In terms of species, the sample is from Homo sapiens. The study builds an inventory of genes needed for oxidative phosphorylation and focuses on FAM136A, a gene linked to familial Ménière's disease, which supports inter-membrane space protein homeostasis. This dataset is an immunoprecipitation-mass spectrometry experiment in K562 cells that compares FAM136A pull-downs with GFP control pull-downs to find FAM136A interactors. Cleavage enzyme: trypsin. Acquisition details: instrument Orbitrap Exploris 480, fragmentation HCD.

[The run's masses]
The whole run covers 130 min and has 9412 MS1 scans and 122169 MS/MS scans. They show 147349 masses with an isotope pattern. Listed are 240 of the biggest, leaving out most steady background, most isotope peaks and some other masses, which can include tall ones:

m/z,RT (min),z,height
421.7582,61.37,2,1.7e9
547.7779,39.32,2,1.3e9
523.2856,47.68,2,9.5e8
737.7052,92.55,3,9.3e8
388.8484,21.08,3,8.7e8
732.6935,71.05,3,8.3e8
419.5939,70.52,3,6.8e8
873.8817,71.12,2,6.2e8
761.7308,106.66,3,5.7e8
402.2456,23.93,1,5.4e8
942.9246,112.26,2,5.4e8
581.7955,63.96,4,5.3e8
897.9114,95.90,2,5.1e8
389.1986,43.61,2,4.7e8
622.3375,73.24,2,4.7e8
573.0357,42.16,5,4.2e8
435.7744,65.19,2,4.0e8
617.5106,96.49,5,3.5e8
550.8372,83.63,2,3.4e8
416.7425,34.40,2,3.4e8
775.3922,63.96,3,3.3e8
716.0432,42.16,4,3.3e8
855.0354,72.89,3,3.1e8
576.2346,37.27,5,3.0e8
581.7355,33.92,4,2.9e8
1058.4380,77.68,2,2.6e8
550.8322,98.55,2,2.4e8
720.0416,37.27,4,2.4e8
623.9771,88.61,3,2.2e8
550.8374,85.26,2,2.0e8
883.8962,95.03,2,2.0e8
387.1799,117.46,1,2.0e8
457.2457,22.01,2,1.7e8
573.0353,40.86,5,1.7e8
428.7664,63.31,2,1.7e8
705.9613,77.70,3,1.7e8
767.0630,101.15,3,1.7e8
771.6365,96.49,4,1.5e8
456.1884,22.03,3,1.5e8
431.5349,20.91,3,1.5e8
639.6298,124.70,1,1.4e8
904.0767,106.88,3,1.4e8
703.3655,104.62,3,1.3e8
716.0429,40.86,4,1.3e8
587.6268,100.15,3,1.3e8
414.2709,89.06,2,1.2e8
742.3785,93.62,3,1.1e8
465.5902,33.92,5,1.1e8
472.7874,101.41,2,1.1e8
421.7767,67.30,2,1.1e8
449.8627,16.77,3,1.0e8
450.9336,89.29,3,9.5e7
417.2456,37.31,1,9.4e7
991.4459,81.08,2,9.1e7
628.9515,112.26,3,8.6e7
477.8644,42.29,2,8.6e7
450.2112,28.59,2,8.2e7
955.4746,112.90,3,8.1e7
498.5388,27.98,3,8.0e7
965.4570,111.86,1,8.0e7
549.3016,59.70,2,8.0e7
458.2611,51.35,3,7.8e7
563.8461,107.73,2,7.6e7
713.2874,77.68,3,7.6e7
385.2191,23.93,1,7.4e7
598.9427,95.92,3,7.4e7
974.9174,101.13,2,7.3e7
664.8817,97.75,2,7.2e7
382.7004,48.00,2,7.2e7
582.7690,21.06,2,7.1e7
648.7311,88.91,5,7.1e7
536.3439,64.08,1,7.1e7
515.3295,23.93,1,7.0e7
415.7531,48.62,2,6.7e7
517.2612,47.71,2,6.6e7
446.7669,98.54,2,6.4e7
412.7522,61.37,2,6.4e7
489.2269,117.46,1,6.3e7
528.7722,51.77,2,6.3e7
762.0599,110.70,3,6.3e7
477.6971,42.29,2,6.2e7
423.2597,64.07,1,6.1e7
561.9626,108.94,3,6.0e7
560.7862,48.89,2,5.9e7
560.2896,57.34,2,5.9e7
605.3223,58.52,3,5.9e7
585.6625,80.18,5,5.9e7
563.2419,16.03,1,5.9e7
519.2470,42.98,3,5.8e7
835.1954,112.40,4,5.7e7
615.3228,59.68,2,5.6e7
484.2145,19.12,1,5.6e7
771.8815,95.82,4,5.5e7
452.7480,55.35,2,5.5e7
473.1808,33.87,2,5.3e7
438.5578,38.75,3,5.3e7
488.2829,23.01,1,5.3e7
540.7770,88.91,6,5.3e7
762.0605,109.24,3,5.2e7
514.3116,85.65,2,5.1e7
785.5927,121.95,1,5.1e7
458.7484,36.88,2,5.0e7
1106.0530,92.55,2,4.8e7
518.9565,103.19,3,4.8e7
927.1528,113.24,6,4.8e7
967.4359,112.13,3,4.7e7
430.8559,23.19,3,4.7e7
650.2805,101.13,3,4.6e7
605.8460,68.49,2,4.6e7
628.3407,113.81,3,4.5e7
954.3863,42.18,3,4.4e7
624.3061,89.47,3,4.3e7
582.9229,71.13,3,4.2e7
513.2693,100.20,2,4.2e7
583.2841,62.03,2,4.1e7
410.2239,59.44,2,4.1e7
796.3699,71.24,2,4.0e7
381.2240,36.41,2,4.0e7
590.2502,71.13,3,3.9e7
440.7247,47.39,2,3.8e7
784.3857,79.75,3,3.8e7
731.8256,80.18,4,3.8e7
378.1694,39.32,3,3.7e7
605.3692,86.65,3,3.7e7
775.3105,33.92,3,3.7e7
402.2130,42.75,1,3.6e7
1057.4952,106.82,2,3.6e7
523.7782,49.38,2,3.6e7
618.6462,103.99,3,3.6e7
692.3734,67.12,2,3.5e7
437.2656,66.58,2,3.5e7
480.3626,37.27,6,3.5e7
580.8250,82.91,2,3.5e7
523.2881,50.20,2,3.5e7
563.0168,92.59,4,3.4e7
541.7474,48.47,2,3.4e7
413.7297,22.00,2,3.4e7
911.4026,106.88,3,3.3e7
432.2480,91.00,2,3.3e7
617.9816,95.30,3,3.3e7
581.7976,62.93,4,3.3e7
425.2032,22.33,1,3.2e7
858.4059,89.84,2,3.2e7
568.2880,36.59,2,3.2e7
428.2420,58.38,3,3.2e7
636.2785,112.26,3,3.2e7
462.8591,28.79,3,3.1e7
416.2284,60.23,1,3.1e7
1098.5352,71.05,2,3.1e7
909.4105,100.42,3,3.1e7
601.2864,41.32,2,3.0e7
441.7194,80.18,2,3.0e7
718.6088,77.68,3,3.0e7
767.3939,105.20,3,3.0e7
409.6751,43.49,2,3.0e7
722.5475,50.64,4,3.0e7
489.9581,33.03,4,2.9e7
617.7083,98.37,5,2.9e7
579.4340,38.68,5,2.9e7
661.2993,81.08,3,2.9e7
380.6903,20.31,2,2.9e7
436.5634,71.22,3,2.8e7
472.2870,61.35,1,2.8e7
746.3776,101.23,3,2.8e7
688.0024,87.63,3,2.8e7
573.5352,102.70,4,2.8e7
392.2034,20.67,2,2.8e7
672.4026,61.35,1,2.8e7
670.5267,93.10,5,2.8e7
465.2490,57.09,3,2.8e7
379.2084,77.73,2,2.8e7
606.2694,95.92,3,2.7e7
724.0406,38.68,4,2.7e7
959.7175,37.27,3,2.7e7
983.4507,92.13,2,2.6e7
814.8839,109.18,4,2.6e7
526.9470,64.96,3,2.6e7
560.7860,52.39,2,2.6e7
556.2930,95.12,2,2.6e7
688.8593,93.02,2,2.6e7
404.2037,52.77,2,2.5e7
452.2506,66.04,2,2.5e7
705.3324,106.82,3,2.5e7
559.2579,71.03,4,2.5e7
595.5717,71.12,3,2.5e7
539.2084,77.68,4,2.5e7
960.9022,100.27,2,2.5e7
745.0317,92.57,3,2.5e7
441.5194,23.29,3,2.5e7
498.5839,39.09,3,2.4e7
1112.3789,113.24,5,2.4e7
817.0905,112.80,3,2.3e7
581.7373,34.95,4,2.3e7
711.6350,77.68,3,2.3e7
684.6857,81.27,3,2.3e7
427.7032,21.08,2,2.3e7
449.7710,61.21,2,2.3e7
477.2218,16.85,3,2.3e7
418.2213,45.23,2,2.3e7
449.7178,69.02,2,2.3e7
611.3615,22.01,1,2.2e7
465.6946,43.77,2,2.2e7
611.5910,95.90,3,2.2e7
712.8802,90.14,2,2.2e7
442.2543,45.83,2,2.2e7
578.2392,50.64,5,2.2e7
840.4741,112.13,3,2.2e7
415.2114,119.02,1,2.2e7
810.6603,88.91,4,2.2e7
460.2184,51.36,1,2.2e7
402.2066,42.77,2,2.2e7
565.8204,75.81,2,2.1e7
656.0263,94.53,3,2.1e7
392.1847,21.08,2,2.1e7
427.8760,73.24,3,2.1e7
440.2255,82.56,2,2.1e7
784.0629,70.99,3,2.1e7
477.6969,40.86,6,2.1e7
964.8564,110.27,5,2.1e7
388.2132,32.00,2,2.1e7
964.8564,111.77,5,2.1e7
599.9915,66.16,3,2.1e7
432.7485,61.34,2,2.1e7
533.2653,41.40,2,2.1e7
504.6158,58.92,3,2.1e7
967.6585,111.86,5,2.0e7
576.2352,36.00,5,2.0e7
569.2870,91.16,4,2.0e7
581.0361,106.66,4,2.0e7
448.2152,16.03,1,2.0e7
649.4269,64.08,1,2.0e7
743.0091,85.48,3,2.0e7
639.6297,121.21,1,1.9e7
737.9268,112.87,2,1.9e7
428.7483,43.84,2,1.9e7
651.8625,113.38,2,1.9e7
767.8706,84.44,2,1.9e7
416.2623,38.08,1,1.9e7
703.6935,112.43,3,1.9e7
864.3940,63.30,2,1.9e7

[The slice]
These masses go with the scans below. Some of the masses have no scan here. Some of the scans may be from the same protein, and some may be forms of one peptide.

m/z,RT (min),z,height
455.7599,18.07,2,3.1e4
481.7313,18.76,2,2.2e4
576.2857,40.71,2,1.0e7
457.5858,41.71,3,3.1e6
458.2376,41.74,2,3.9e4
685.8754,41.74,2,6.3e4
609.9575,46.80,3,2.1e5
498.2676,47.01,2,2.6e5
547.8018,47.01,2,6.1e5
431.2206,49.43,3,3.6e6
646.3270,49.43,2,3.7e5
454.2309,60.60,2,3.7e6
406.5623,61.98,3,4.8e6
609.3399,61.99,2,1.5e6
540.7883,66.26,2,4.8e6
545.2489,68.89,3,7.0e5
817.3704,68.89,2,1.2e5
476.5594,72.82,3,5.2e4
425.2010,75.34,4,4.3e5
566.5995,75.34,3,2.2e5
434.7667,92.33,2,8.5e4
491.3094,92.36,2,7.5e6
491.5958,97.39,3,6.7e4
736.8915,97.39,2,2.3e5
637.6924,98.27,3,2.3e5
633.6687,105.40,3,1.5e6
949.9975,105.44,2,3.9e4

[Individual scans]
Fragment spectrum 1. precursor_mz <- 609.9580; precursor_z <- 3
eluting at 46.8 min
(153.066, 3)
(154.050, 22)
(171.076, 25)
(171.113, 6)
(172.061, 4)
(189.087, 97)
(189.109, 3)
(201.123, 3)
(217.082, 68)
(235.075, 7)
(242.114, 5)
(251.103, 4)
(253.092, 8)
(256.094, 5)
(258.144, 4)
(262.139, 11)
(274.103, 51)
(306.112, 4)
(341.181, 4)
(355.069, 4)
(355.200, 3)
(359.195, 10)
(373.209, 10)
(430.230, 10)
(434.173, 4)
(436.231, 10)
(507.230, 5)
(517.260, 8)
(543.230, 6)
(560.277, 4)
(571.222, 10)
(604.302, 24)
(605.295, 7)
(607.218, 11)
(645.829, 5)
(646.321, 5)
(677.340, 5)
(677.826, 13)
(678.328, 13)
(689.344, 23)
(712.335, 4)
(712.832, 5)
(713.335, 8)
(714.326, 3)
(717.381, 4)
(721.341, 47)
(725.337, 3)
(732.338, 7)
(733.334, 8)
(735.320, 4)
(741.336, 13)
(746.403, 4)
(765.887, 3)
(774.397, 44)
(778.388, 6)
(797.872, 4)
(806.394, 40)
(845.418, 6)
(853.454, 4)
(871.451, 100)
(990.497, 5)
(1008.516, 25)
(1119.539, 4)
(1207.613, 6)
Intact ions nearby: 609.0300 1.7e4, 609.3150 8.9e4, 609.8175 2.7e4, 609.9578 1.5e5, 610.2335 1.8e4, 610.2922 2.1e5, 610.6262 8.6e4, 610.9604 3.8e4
Fragment ions: 373.21 is y3 +PEK; 430.23 is y4 +G; 517.26 is y5 +S; 604.30 is y6 +S; 717.38 is y7 +L; 359.20 is y7(2+); 774.40 is y8 +G; 871.45 is y9 +P; 436.23 is y9(2+); 1008.52 is y10 +H; 1207.61 is y12 +AQ; 677.83 is y13(2+) +M[Oxidation]; 721.34 is y14(2+) +S; 806.39 is y16(2+) +GL; 217.08 is b2 +SE; 274.10 is b3 +G; 258.14 is y2-18; 355.20 is y3-18; 853.45 is y9-18; 990.50 is y10-18; 1119.54 is y11-17; 560.28 is y11-17(2+); 645.83 is y13-64(2+); 689.34 is y14-64(2+); 712.34 is y14-18(2+); 712.83 is y14-17(2+); 797.87 is y16-17(2+); 256.09 is b3-18; 189.09 is a2; 171.11 is internal GL; 201.12 is internal LS; 235.08 is internal SM[Oxidation]; 242.11 is internal SGP; 306.11 is internal SM[Oxidation]A; 434.17 is internal SM[Oxidation]AQ; 678.33 is y13(2+) isotope; 713.34 is y14-17(2+) isotope
Sequence: SEGLSM[Oxidation]AQHPGLSSGPEK (confidence 0.99)

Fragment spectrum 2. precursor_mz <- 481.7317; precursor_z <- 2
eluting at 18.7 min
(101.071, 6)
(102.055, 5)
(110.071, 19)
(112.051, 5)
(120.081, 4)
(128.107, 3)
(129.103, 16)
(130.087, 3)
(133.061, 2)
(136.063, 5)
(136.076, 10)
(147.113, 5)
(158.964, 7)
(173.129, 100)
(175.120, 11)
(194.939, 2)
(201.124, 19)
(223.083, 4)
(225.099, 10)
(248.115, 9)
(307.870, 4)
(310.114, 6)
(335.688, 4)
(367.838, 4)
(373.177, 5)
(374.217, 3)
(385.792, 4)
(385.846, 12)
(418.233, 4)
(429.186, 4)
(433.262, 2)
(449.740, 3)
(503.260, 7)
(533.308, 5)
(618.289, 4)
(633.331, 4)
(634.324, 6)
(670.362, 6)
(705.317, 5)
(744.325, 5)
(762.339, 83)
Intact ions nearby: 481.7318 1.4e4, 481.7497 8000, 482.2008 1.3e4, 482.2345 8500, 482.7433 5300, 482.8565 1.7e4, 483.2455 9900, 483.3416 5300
Fragment ions: 175.12 is y1 +R; 374.22 is y3 +AQ; 503.26 is y4 +E; 618.29 is y5 +D; 705.32 is y6 +S; 762.34 is y7 +G; 201.12 is b2 +TV; 744.33 is y7-18; 173.13 is a2; 101.07 is immonium Q; 102.06 is immonium E
Sequence: TVGSDEAQR (confidence 0.99)

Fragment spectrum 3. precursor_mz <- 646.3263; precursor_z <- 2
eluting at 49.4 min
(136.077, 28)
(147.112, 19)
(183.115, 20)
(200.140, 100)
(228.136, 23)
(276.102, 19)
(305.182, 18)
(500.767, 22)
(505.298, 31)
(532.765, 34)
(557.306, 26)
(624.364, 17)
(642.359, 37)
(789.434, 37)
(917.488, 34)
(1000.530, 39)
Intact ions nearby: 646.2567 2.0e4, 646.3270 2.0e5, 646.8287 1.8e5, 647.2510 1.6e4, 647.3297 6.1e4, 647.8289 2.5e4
Fragment ions: 147.11 is y1 +K; 305.18 is y3 +GT; 505.30 is y5 +TV; 642.36 is y6 +H; 789.43 is y7 +F; 917.49 is y8 +Q; 532.77 is y9(2+) +M[Oxidation]; 228.14 is b2 +NL; 1000.53 is y9-64; 500.77 is y9-64(2+); 200.14 is a2; 276.10 is internal M[Oxidation]Q
Sequence: NLM[Oxidation]QFHTVGTK (confidence 0.99)

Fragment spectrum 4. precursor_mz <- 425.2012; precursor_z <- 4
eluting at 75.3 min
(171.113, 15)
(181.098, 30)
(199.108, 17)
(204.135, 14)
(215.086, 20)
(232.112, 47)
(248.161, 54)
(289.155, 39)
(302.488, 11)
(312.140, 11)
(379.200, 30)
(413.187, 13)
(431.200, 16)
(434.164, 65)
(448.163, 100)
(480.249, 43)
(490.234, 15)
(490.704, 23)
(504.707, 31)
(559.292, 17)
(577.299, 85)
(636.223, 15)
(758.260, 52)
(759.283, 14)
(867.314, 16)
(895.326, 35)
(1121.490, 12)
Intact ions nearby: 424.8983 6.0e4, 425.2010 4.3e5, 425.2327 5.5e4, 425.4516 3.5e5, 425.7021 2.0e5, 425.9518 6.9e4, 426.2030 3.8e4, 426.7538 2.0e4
Fragment ions: 248.16 is y2 +TK; 379.20 is y3 +M; 480.25 is y4 +T; 577.30 is y5 +P; 289.16 is y5(2+); 758.26 is b6; 895.33 is b7 +H; 448.16 is b7(2+); 504.71 is b8(2+) +L; 1121.49 is b9 +I; 181.10 is y3-18(2+); 559.29 is y5-18; 232.11 is a2; 171.11 is internal PT-28; 199.11 is internal PT; 431.20 is internal PTMT
Sequence: C[Carbamidomethyl]VDDHMHLIPTMTK (confidence 0.99)

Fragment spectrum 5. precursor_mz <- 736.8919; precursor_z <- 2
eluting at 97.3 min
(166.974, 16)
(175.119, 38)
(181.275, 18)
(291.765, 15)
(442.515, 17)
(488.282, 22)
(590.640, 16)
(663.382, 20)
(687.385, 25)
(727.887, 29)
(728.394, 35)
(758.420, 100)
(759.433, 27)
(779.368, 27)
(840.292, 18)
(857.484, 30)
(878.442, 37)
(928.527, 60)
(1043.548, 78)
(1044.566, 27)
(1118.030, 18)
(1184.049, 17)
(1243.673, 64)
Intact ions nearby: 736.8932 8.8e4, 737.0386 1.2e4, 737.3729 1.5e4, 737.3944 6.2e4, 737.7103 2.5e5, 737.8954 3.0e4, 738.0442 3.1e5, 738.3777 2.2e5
Fragment ions: 175.12 is y1 +R; 488.28 is y4 +VVD; 687.39 is y6 +QA; 758.42 is y7 +A; 857.48 is y8 +V; 928.53 is y9 +A; 1043.55 is y10 +D; 1243.67 is y12 +SL; 727.89 is precursor-18(2+); 728.39 is precursor-18(2+) isotope
Sequence: QTSLDAVAQAVVDR (confidence 0.99)

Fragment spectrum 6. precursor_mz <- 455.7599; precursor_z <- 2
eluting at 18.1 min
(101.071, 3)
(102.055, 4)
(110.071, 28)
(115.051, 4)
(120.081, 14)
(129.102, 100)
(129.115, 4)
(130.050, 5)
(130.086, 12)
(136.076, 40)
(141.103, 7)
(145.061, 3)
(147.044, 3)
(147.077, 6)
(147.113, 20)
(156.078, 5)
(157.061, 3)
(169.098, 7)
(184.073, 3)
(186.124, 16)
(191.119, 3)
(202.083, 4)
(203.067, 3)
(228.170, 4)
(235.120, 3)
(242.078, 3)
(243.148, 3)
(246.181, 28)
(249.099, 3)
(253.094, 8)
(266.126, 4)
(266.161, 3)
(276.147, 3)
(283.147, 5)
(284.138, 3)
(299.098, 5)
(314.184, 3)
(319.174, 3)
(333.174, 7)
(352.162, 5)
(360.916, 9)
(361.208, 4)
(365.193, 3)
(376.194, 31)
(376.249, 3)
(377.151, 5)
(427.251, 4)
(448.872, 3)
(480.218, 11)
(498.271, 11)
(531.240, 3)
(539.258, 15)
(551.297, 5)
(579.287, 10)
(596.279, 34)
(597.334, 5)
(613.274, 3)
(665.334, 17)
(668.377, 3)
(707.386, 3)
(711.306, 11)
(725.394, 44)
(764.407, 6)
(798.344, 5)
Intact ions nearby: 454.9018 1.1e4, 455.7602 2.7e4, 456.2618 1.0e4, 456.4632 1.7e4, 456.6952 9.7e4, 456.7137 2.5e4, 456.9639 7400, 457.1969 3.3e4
Fragment ions: 147.11 is y1 +K; 246.18 is y2 +V; 361.21 is y3 +D; 498.27 is y4 +H; 597.33 is y5 +V; 668.38 is y6 +A; 725.39 is y7 +G; 427.25 is y8(2+) +K; 186.12 is b2 +GK; 243.15 is b3 +G; 314.18 is b4 +A; 665.33 is b7 +VHD; 333.17 is b7(2+); 764.41 is b8 +V; 129.10 is y1-18; 130.09 is y1-17; 228.17 is y2-18; 707.39 is y7-18; 169.10 is b2-17; 352.16 is internal VHD; 365.19 is internal GAVH; 110.07 is immonium H
Sequence: GKGAVHDVK (confidence 0.99)

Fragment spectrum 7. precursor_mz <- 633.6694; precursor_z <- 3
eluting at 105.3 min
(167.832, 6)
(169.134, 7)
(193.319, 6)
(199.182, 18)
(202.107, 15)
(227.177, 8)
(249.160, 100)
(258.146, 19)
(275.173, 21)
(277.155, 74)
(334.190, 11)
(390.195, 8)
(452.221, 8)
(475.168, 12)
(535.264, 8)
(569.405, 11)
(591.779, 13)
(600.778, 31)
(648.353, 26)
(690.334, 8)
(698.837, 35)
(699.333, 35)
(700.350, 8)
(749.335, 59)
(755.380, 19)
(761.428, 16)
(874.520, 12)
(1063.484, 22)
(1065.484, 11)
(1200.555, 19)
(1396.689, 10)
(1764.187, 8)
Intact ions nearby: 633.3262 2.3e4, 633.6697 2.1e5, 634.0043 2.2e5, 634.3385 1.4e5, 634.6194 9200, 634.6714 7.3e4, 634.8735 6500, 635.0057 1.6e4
Fragment ions: 275.17 is y2 +QK; 390.20 is y3 +D; 749.34 is y6 +PMM; 1063.48 is y9 +SNI; 1200.56 is y10 +H; 600.78 is y10(2+); 1396.69 is y12 +PV; 698.84 is y12(2+); 755.38 is y13(2+) +L; 277.16 is b2 +YL; 258.15 is y2-17; 591.78 is y10-18(2+); 690.33 is y12-17(2+); 249.16 is a2; 199.18 is internal LI-28; 227.18 is internal LI; 334.19 is internal PVH; 475.17 is internal PMMD; 535.26 is internal PVHSN; 699.33 is y12(2+) isotope
Sequence: YLILPVHSNIPMMDQK (confidence 0.99)

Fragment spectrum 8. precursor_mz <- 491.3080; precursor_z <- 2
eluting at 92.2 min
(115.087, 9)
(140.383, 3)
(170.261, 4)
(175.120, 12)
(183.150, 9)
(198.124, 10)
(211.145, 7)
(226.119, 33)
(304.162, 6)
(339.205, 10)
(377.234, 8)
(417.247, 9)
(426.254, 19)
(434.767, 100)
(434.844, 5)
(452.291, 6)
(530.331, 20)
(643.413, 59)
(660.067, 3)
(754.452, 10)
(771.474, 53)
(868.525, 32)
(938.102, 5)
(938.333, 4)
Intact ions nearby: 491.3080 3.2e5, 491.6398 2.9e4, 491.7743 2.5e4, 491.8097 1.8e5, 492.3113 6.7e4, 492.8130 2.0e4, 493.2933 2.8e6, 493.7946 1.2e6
Fragment ions: 175.12 is y1 +R; 304.16 is y2 +E; 417.25 is y3 +L; 530.33 is y4 +L; 643.41 is y5 +L; 771.47 is y6 +Q; 868.53 is y7 +P; 434.77 is y7(2+); 211.15 is b2 +IP; 339.21 is b3 +Q; 452.29 is b4 +L; 754.45 is y6-17; 377.23 is y6-18(2+); 426.25 is y7-17(2+); 183.15 is a2; 198.12 is internal PQ-28; 226.12 is internal PQ
Sequence: IPQLLLER (confidence 0.99)

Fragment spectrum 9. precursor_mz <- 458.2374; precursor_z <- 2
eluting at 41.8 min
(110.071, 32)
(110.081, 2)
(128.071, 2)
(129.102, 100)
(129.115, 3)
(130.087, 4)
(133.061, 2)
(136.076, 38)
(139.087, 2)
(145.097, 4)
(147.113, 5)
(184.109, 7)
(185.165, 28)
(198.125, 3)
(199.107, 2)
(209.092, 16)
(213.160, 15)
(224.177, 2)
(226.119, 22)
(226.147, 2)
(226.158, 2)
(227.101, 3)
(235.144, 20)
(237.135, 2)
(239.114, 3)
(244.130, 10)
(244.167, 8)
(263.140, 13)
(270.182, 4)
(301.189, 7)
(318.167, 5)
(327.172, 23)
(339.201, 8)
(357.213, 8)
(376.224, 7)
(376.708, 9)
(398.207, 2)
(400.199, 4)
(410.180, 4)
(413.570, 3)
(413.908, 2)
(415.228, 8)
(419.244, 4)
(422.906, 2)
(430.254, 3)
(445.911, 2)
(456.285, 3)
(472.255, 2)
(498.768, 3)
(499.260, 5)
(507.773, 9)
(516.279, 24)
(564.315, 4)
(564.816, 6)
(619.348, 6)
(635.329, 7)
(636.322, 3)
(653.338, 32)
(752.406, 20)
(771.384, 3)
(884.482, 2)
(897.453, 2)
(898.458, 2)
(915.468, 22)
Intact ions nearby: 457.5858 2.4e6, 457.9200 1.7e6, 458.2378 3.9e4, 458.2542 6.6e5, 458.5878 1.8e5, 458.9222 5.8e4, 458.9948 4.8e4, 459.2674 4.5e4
Fragment ions: 147.11 is y1 +K; 244.17 is y2 +P; 301.19 is y3 +G; 415.23 is y4 +N; 516.28 is y5 +T; 653.34 is y6 +H; 327.17 is y6(2+); 752.41 is y7 +V; 376.71 is y7(2+); 263.14 is b2 +YV; 400.20 is b3 +H; 129.10 is y1-18; 130.09 is y1-17; 398.21 is y4-17; 635.33 is y6-18; 318.17 is y6-18(2+); 235.14 is a2; 915.47 is precursor; 237.14 is internal VH; 239.11 is internal HT; 410.18 is internal HTNG; 110.07 is immonium H; 136.08 is immonium Y
Sequence: YVHTNGPK (confidence 0.99)

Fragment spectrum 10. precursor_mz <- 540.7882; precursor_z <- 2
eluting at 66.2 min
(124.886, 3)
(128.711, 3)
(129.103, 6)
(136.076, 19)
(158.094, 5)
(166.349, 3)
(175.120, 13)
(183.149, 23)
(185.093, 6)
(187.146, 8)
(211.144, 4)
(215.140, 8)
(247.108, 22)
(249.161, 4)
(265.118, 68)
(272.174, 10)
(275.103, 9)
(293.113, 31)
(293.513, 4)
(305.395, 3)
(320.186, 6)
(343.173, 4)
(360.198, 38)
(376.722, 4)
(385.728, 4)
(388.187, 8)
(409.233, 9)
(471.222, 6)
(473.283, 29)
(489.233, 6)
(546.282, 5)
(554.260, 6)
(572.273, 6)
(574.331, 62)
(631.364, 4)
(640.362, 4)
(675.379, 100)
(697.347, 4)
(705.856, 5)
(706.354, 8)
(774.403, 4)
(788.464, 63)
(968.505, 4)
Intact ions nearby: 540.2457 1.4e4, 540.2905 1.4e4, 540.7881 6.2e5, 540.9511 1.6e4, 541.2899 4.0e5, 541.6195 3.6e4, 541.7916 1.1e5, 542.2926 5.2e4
Fragment ions: 175.12 is y1 +R; 360.20 is y3 +GQ; 473.28 is y4 +L; 574.33 is y5 +T; 675.38 is y6 +T; 788.46 is y7 +L; 293.11 is b2 +EY; 158.09 is y1-17; 343.17 is y3-17; 385.73 is y7-18(2+); 275.10 is b2-18; 388.19 is b3-18; 489.23 is b4-18; 265.12 is a2; 187.15 is internal LT-28; 215.14 is internal LT; 136.08 is immonium Y
Sequence: EYLTTLGQR (confidence 0.99)

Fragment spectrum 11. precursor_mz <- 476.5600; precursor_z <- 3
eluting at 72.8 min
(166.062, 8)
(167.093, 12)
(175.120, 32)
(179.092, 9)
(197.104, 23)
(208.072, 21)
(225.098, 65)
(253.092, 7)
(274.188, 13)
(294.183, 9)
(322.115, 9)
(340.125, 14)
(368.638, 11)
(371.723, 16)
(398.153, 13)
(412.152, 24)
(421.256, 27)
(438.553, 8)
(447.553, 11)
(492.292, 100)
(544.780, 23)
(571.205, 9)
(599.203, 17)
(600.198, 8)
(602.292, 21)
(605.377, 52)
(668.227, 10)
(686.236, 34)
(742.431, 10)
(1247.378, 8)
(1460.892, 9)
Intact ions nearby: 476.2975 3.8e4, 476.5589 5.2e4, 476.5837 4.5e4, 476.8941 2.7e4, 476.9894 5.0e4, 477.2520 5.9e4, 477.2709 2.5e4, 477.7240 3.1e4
Fragment ions: 175.12 is y1 +R; 274.19 is y2 +V; 421.26 is y3 +F; 492.29 is y4 +A; 605.38 is y5 +L; 742.43 is y6 +H; 371.72 is y6(2+); 544.78 is y10(2+); 602.29 is y11(2+) +D; 447.55 is y12(3+) +H; 225.10 is b2 +SH; 340.13 is b3 +D; 571.21 is b6 +SGS; 686.24 is b7 +D; 412.15 is b8(2+) +H; 322.12 is b3-18; 668.23 is b7-18; 197.10 is a2; 253.09 is internal HD
Sequence: SHDSGSDHLAFVR (confidence 0.99)

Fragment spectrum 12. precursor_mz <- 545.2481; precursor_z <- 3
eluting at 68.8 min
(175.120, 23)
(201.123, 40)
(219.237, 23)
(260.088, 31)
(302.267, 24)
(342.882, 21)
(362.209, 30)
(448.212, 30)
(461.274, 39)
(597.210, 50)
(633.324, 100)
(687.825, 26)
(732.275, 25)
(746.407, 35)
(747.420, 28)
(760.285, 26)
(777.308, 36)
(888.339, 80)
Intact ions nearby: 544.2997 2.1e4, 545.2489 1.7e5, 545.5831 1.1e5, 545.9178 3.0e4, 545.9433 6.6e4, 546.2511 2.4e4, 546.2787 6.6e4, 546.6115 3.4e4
Fragment ions: 362.21 is y3 +SQK; 461.27 is y4 +V; 633.32 is y6 +GD; 746.41 is y7 +L; 687.83 is y12(2+); 260.09 is b3 +SGD; 597.21 is b6 +SE[Cation:Na]V; 760.29 is b7 +Y; 888.34 is b8 +Q
Sequence: SGDSEVYQLGDVSQK plus a sodium ion in place of a proton (+21.982 Da), site not determined (confidence 0.90)

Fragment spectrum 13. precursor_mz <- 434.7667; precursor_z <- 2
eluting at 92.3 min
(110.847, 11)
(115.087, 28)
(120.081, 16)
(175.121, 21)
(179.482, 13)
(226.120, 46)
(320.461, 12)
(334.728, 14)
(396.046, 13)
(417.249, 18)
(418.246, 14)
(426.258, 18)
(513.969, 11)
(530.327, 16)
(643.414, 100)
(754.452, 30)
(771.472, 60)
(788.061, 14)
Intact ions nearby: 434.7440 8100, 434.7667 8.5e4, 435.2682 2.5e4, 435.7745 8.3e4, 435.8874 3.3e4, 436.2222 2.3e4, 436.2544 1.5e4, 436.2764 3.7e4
Compared with scan 8, this peptide measures about 113.08 Da lighter. Recurring here: that scan's y1, y3, y4, y5 and y6. Moved by the same mass: scan 8's b3 to 226.12 (b2 here).
Fragment ions: 175.12 is y1 +R; 417.25 is y3 +LE; 530.33 is y4 +L; 643.41 is y5 +L; 771.47 is y6 +Q; 226.12 is b2 +PQ; 754.45 is y6-17; 426.26 is precursor-17(2+)
Sequence: PQLLLER (confidence 0.99)

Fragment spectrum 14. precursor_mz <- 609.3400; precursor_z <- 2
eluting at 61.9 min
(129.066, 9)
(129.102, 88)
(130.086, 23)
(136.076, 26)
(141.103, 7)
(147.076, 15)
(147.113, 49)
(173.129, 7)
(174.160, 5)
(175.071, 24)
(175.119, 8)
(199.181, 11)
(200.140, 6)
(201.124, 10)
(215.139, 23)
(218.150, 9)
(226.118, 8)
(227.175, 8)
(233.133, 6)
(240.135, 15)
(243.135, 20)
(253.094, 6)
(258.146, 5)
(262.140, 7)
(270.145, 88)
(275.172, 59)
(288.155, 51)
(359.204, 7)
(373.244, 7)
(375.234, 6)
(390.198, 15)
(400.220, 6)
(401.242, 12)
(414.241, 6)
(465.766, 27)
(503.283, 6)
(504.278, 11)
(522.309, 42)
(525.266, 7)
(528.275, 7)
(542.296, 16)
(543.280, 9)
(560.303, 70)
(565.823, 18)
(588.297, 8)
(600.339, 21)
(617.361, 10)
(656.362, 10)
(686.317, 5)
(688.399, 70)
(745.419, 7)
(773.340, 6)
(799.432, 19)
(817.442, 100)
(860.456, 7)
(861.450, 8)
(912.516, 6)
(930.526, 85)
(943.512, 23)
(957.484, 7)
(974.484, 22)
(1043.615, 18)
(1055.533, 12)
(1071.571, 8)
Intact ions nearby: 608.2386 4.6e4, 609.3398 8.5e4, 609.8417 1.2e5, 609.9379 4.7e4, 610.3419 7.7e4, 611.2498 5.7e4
Fragment ions: 147.11 is y1 +K; 218.15 is y2 +A; 275.17 is y3 +G; 390.20 is y4 +D; 503.28 is y5 +L; 560.30 is y6 +G; 688.40 is y7 +K; 817.44 is y8 +E; 930.53 is y9 +L; 465.77 is y9(2+); 1043.62 is y10 +L; 522.31 is y10(2+); 565.82 is y11(2+) +S; 175.07 is b2 +SS; 288.16 is b3 +L; 401.24 is b4 +L; 943.51 is b9; 1071.57 is b11 +GA; 129.10 is y1-18; 130.09 is y1-17; 200.14 is y2-18; 201.12 is y2-17; 258.15 is y3-17; 542.30 is y6-18; 543.28 is y6-17; 799.43 is y8-18; 400.22 is y8-18(2+); 912.52 is y9-18; 270.15 is b3-18; 147.08 is a2; 373.24 is a4; 600.34 is precursor-18(2+); 129.07 is internal GA; 199.18 is internal LL-28; 215.14 is internal LE-28; 227.18 is internal LL; 243.14 is internal LE
Sequence: SSLLEKGLDGAK (confidence 0.99)

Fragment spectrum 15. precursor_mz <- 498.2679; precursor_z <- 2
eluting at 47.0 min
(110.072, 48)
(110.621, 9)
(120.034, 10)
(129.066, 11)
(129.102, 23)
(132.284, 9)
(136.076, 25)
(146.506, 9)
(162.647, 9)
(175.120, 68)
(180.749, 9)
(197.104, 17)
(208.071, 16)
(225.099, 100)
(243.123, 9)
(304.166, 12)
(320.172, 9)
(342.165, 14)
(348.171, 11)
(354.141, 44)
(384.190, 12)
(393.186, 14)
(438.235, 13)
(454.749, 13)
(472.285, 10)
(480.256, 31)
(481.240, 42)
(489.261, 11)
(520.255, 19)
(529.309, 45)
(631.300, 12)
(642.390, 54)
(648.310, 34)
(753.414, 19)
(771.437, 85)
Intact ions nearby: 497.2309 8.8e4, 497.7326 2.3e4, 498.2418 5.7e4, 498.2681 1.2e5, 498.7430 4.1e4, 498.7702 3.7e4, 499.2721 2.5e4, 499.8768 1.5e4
Fragment ions: 175.12 is y1 +R; 472.29 is y4 +PSL; 529.31 is y5 +G; 642.39 is y6 +L; 771.44 is y7 +E; 454.75 is y8(2+) +H; 225.10 is b2 +SH; 354.14 is b3 +E; 753.41 is y7-18; 197.10 is a2; 489.26 is precursor-18(2+); 110.07 is immonium H
Sequence: SHELGPSLR (confidence 0.99)

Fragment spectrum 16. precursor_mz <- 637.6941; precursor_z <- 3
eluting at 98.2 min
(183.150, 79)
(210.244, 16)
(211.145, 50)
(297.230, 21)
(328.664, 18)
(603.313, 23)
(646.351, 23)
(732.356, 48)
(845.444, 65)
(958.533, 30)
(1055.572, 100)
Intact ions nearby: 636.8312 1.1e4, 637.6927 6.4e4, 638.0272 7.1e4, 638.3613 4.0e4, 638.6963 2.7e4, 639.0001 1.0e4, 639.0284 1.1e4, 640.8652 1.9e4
Fragment ions: 603.31 is y5; 732.36 is y6 +E; 845.44 is y7 +L; 958.53 is y8 +L; 1055.57 is y9 +P; 211.15 is b2 +PI; 183.15 is a2
Sequence: PITGKPYVPLLEAEEVR (confidence 0.90)

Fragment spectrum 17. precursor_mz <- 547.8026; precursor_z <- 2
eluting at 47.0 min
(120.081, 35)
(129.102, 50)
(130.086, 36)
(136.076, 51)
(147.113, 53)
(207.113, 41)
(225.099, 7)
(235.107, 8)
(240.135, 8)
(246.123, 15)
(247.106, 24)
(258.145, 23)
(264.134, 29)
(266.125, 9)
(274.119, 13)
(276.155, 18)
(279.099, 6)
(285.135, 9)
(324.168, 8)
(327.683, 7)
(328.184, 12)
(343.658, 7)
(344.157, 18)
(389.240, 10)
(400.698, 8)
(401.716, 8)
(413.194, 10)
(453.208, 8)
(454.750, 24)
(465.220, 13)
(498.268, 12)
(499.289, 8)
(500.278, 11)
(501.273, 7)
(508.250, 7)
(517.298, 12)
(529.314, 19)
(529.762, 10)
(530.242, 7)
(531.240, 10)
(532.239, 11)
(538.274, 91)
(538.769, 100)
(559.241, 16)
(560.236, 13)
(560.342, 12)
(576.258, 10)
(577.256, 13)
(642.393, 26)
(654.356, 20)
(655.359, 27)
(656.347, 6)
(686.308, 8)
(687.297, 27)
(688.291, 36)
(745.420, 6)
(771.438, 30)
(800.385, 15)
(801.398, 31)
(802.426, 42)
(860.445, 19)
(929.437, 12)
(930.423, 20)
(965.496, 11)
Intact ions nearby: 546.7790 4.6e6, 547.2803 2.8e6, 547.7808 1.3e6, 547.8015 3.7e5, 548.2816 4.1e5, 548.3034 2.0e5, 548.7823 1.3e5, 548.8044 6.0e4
Against scan 15, this peptide measures about 99.07 Da heavier. The two peak together, so the shorter may have broken off the longer in the ion source. The peaks in common include that scan's y5, y6, y7 and y8(2+). Moved by the same mass: that scan's b2 to 324.17 (b3 here), b3 to 453.21 (b4 here).
Fragment ions: 529.31 is y5; 642.39 is y6 +L; 771.44 is y7 +E; 454.75 is y8(2+) +H; 498.27 is y9(2+) +S; 324.17 is b3 +VSH; 453.21 is b4 +E
Sequence: VSHELGPSLR (confidence 0.90)
Apparently also in the isolation window: QYFHQLEK/2 at m/z 546.78, with 147.11 is y1; 276.16 is y2; 389.24 is y3; 517.30 is y4; 576.26 is b4; 654.36 is y5

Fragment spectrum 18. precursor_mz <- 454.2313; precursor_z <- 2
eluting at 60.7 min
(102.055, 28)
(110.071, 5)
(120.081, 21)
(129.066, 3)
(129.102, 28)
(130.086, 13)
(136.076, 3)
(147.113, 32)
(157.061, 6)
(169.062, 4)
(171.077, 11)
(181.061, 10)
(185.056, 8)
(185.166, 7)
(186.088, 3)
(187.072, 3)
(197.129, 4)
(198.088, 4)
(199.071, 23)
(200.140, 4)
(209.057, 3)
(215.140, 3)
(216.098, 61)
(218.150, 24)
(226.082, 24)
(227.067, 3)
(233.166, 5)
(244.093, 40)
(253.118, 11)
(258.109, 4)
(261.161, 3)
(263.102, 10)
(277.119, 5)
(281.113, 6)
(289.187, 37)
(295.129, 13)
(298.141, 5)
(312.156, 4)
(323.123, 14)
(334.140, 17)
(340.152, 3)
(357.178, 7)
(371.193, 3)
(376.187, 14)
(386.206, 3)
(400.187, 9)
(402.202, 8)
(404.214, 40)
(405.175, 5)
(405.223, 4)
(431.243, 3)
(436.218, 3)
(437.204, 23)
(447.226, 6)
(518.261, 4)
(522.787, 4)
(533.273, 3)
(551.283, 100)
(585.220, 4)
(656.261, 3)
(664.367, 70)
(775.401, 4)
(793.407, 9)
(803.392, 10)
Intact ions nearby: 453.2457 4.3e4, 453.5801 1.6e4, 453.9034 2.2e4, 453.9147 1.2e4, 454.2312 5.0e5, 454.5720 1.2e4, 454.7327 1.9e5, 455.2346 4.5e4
Fragment ions: 147.11 is y1 +K; 218.15 is y2 +A; 289.19 is y3 +A; 404.21 is y4 +D; 551.28 is y5 +F; 664.37 is y6 +L; 793.41 is y7 +E; 244.09 is b2 +NE; 357.18 is b3 +L; 129.10 is y1-18; 130.09 is y1-17; 200.14 is y2-18; 386.21 is y4-18; 533.27 is y5-18; 775.40 is y7-18; 226.08 is b2-18; 227.07 is b2-17; 340.15 is b3-17; 216.10 is a2; 187.07 is internal DA; 233.17 is internal LF-28; 258.11 is internal DAA; 261.16 is internal LF; 263.10 is internal FD; 334.14 is internal FDA; 376.19 is internal LFD; 405.18 is internal FDAA; 447.23 is internal LFDA; 102.06 is immonium E; 120.08 is immonium F
Sequence: NELFDAAK (confidence 0.99)

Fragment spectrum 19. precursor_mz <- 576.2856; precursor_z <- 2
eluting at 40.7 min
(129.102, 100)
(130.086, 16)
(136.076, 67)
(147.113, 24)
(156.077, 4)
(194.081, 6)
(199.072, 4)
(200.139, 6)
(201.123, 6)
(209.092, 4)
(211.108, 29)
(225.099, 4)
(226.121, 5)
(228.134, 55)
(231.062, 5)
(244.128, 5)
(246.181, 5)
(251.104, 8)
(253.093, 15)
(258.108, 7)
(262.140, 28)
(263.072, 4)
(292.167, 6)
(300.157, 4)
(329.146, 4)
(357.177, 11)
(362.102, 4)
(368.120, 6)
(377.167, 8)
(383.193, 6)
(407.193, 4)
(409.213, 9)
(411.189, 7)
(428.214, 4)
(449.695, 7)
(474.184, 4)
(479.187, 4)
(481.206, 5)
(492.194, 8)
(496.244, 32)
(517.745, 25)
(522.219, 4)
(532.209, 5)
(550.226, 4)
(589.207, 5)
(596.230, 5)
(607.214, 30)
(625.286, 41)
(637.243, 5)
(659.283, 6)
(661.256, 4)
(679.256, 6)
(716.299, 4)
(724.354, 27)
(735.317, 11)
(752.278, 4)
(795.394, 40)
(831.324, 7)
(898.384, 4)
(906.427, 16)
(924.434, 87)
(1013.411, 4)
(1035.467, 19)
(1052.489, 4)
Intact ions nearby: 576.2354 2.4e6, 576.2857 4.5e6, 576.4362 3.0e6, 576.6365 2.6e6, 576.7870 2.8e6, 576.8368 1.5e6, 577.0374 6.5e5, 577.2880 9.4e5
Fragment ions: 147.11 is y1 +K; 246.18 is y2 +V; 409.21 is y3 +M[Dioxidation]; 496.24 is y4 +S; 625.29 is y5 +E; 724.35 is y6 +V; 795.39 is y7 +A; 924.43 is y8 +E; 1052.49 is y9 +Q; 228.13 is b2 +VQ; 357.18 is b3 +E; 428.21 is b4 +A; 129.10 is y1-18; 130.09 is y1-17; 906.43 is y8-18; 1035.47 is y9-17; 517.75 is y9-18(2+); 211.11 is b2-17; 411.19 is b4-17; 200.14 is a2; 258.11 is internal QE; 300.16 is internal EAV; 329.15 is internal QEA
Sequence: VQEAVESM[Dioxidation]VK (confidence 0.90)

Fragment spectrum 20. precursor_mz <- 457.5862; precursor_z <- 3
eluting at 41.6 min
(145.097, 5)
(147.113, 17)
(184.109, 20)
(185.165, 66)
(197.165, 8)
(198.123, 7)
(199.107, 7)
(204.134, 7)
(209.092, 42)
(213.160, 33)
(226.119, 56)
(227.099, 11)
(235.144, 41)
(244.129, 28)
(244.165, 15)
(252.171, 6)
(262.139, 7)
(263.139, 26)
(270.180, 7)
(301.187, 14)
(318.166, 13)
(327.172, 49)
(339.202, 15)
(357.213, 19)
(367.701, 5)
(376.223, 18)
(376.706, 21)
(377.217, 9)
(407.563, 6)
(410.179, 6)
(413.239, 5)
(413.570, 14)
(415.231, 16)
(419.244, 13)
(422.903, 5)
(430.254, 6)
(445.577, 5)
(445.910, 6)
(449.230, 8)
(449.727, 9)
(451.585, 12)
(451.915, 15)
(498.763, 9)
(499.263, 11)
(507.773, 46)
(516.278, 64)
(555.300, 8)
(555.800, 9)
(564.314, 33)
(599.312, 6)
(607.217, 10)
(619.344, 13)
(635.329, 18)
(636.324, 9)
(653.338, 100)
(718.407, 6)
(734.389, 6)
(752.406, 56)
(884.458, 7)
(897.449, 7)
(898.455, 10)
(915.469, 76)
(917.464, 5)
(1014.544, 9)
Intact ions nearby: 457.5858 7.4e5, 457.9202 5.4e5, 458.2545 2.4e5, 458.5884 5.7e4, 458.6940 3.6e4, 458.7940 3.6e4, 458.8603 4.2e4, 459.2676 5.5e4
Against scan 9, the neutral mass is about 455.28 Da heavier. The two peak together, so the shorter may have broken off the longer in the ion source. The peaks in common include scan 9's y2, y3, y4, y5, y6, y6(2+), y7 and y7(2+). Moved by the same mass: scan 9's b2 to 718.41 (b6 here).
Fragment ions: 147.11 is y1 +K; 244.17 is y2 +P; 301.19 is y3 +G; 415.23 is y4 +N; 516.28 is y5 +T; 653.34 is y6 +H; 327.17 is y6(2+); 752.41 is y7 +V; 376.71 is y7(2+); 915.47 is y8 +Y; 1014.54 is y9 +V; 507.77 is y9(2+); 564.31 is y10(2+) +L; 419.24 is y11(3+) +K; 244.13 is b2 +DK; 357.21 is b3 +L; 619.34 is b5 +VY; 718.41 is b6 +V; 635.33 is y6-18; 318.17 is y6-18(2+); 734.39 is y7-18; 367.70 is y7-18(2+); 897.45 is y8-18; 449.23 is y8-18(2+); 449.73 is y8-17(2+); 498.76 is y9-18(2+); 499.26 is y9-17(2+); 555.80 is y10-17(2+); 226.12 is b2-18; 227.10 is b2-17; 339.20 is b3-18; 451.59 is precursor-18(3+); 451.92 is precursor-17(3+); 185.17 is internal LV-28; 213.16 is internal LV; 235.14 is internal VY-28; 263.14 is internal VY; 376.22 is internal LVY; 410.18 is internal HTNG
Sequence: DKLVYVHTNGPK (confidence 0.99)

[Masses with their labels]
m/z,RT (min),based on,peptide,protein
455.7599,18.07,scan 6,GKGAVHDVK,DCD
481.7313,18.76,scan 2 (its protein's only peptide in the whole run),TVGSDEAQR,SDHAF3 (rests on one peptide)
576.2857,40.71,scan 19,VQEAVESM[Dioxidation]VK,FAM136A
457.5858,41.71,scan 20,DKLVYVHTNGPK,DHX30
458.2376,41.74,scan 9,YVHTNGPK,DHX30
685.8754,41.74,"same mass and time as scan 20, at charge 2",DKLVYVHTNGPK,DHX30
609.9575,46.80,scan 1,SEGLSM[Oxidation]AQHPGLSSGPEK,MRM1
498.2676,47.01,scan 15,SHELGPSLR,DHX30
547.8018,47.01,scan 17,VSHELGPSLR,DHX30
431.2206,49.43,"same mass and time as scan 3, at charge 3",NLM[Oxidation]QFHTVGTK,DHX30
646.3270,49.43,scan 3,NLM[Oxidation]QFHTVGTK,DHX30
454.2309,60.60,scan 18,NELFDAAK,DHX30
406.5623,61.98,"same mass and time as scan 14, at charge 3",SSLLEKGLDGAK,DCD
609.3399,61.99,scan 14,SSLLEKGLDGAK,DCD
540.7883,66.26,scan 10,EYLTTLGQR,DHX30
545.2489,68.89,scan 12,"SGDSEVYQLGDVSQK, carrying a sodium ion in place of a proton (+21.982 Da) at an undetermined site",SSBP1
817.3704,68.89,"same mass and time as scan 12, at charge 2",SGDSEVYQLGDVSQK with a sodium ion in place of a proton (+21.982 Da); the site is not settled,SSBP1
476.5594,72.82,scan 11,SHDSGSDHLAFVR,DHX30
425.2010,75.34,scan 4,C[Carbamidomethyl]VDDHMHLIPTMTK,FAM136A
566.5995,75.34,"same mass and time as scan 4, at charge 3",C[Carbamidomethyl]VDDHMHLIPTMTK,FAM136A
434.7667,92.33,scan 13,PQLLLER,DHX30
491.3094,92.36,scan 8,IPQLLLER,DHX30
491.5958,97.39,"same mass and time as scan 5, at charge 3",QTSLDAVAQAVVDR,TAB1
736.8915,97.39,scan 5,QTSLDAVAQAVVDR,TAB1
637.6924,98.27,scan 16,PITGKPYVPLLEAEEVR,DHX30
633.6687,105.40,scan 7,YLILPVHSNIPMMDQK,DHX30
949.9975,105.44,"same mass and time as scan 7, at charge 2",YLILPVHSNIPMMDQK,DHX30

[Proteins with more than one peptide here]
- Scans 3, 7, 8, 9, 10, 11, 13, 15, 16, 17, 18 and 20: 12 peptides of ATP-dependent RNA helicase DHX30 (DHX30, Q7L2E3). These scans cover residues 72-83, 131-138, 264-274, 396-412, 467-474, 503-512, 699-714, 865-873 and 929-941 of its 1194 residues.
- Scans 4 and 19: 2 peptides of Protein FAM136A (FAM136A, Q96C01). These scans cover residues 9-18 and 114-127 of its 138 residues.
- Scans 6 and 14: 2 peptides of Dermcidin (DCD, P81605). These scans cover residues 63-74 and 95-103 of its 110 residues.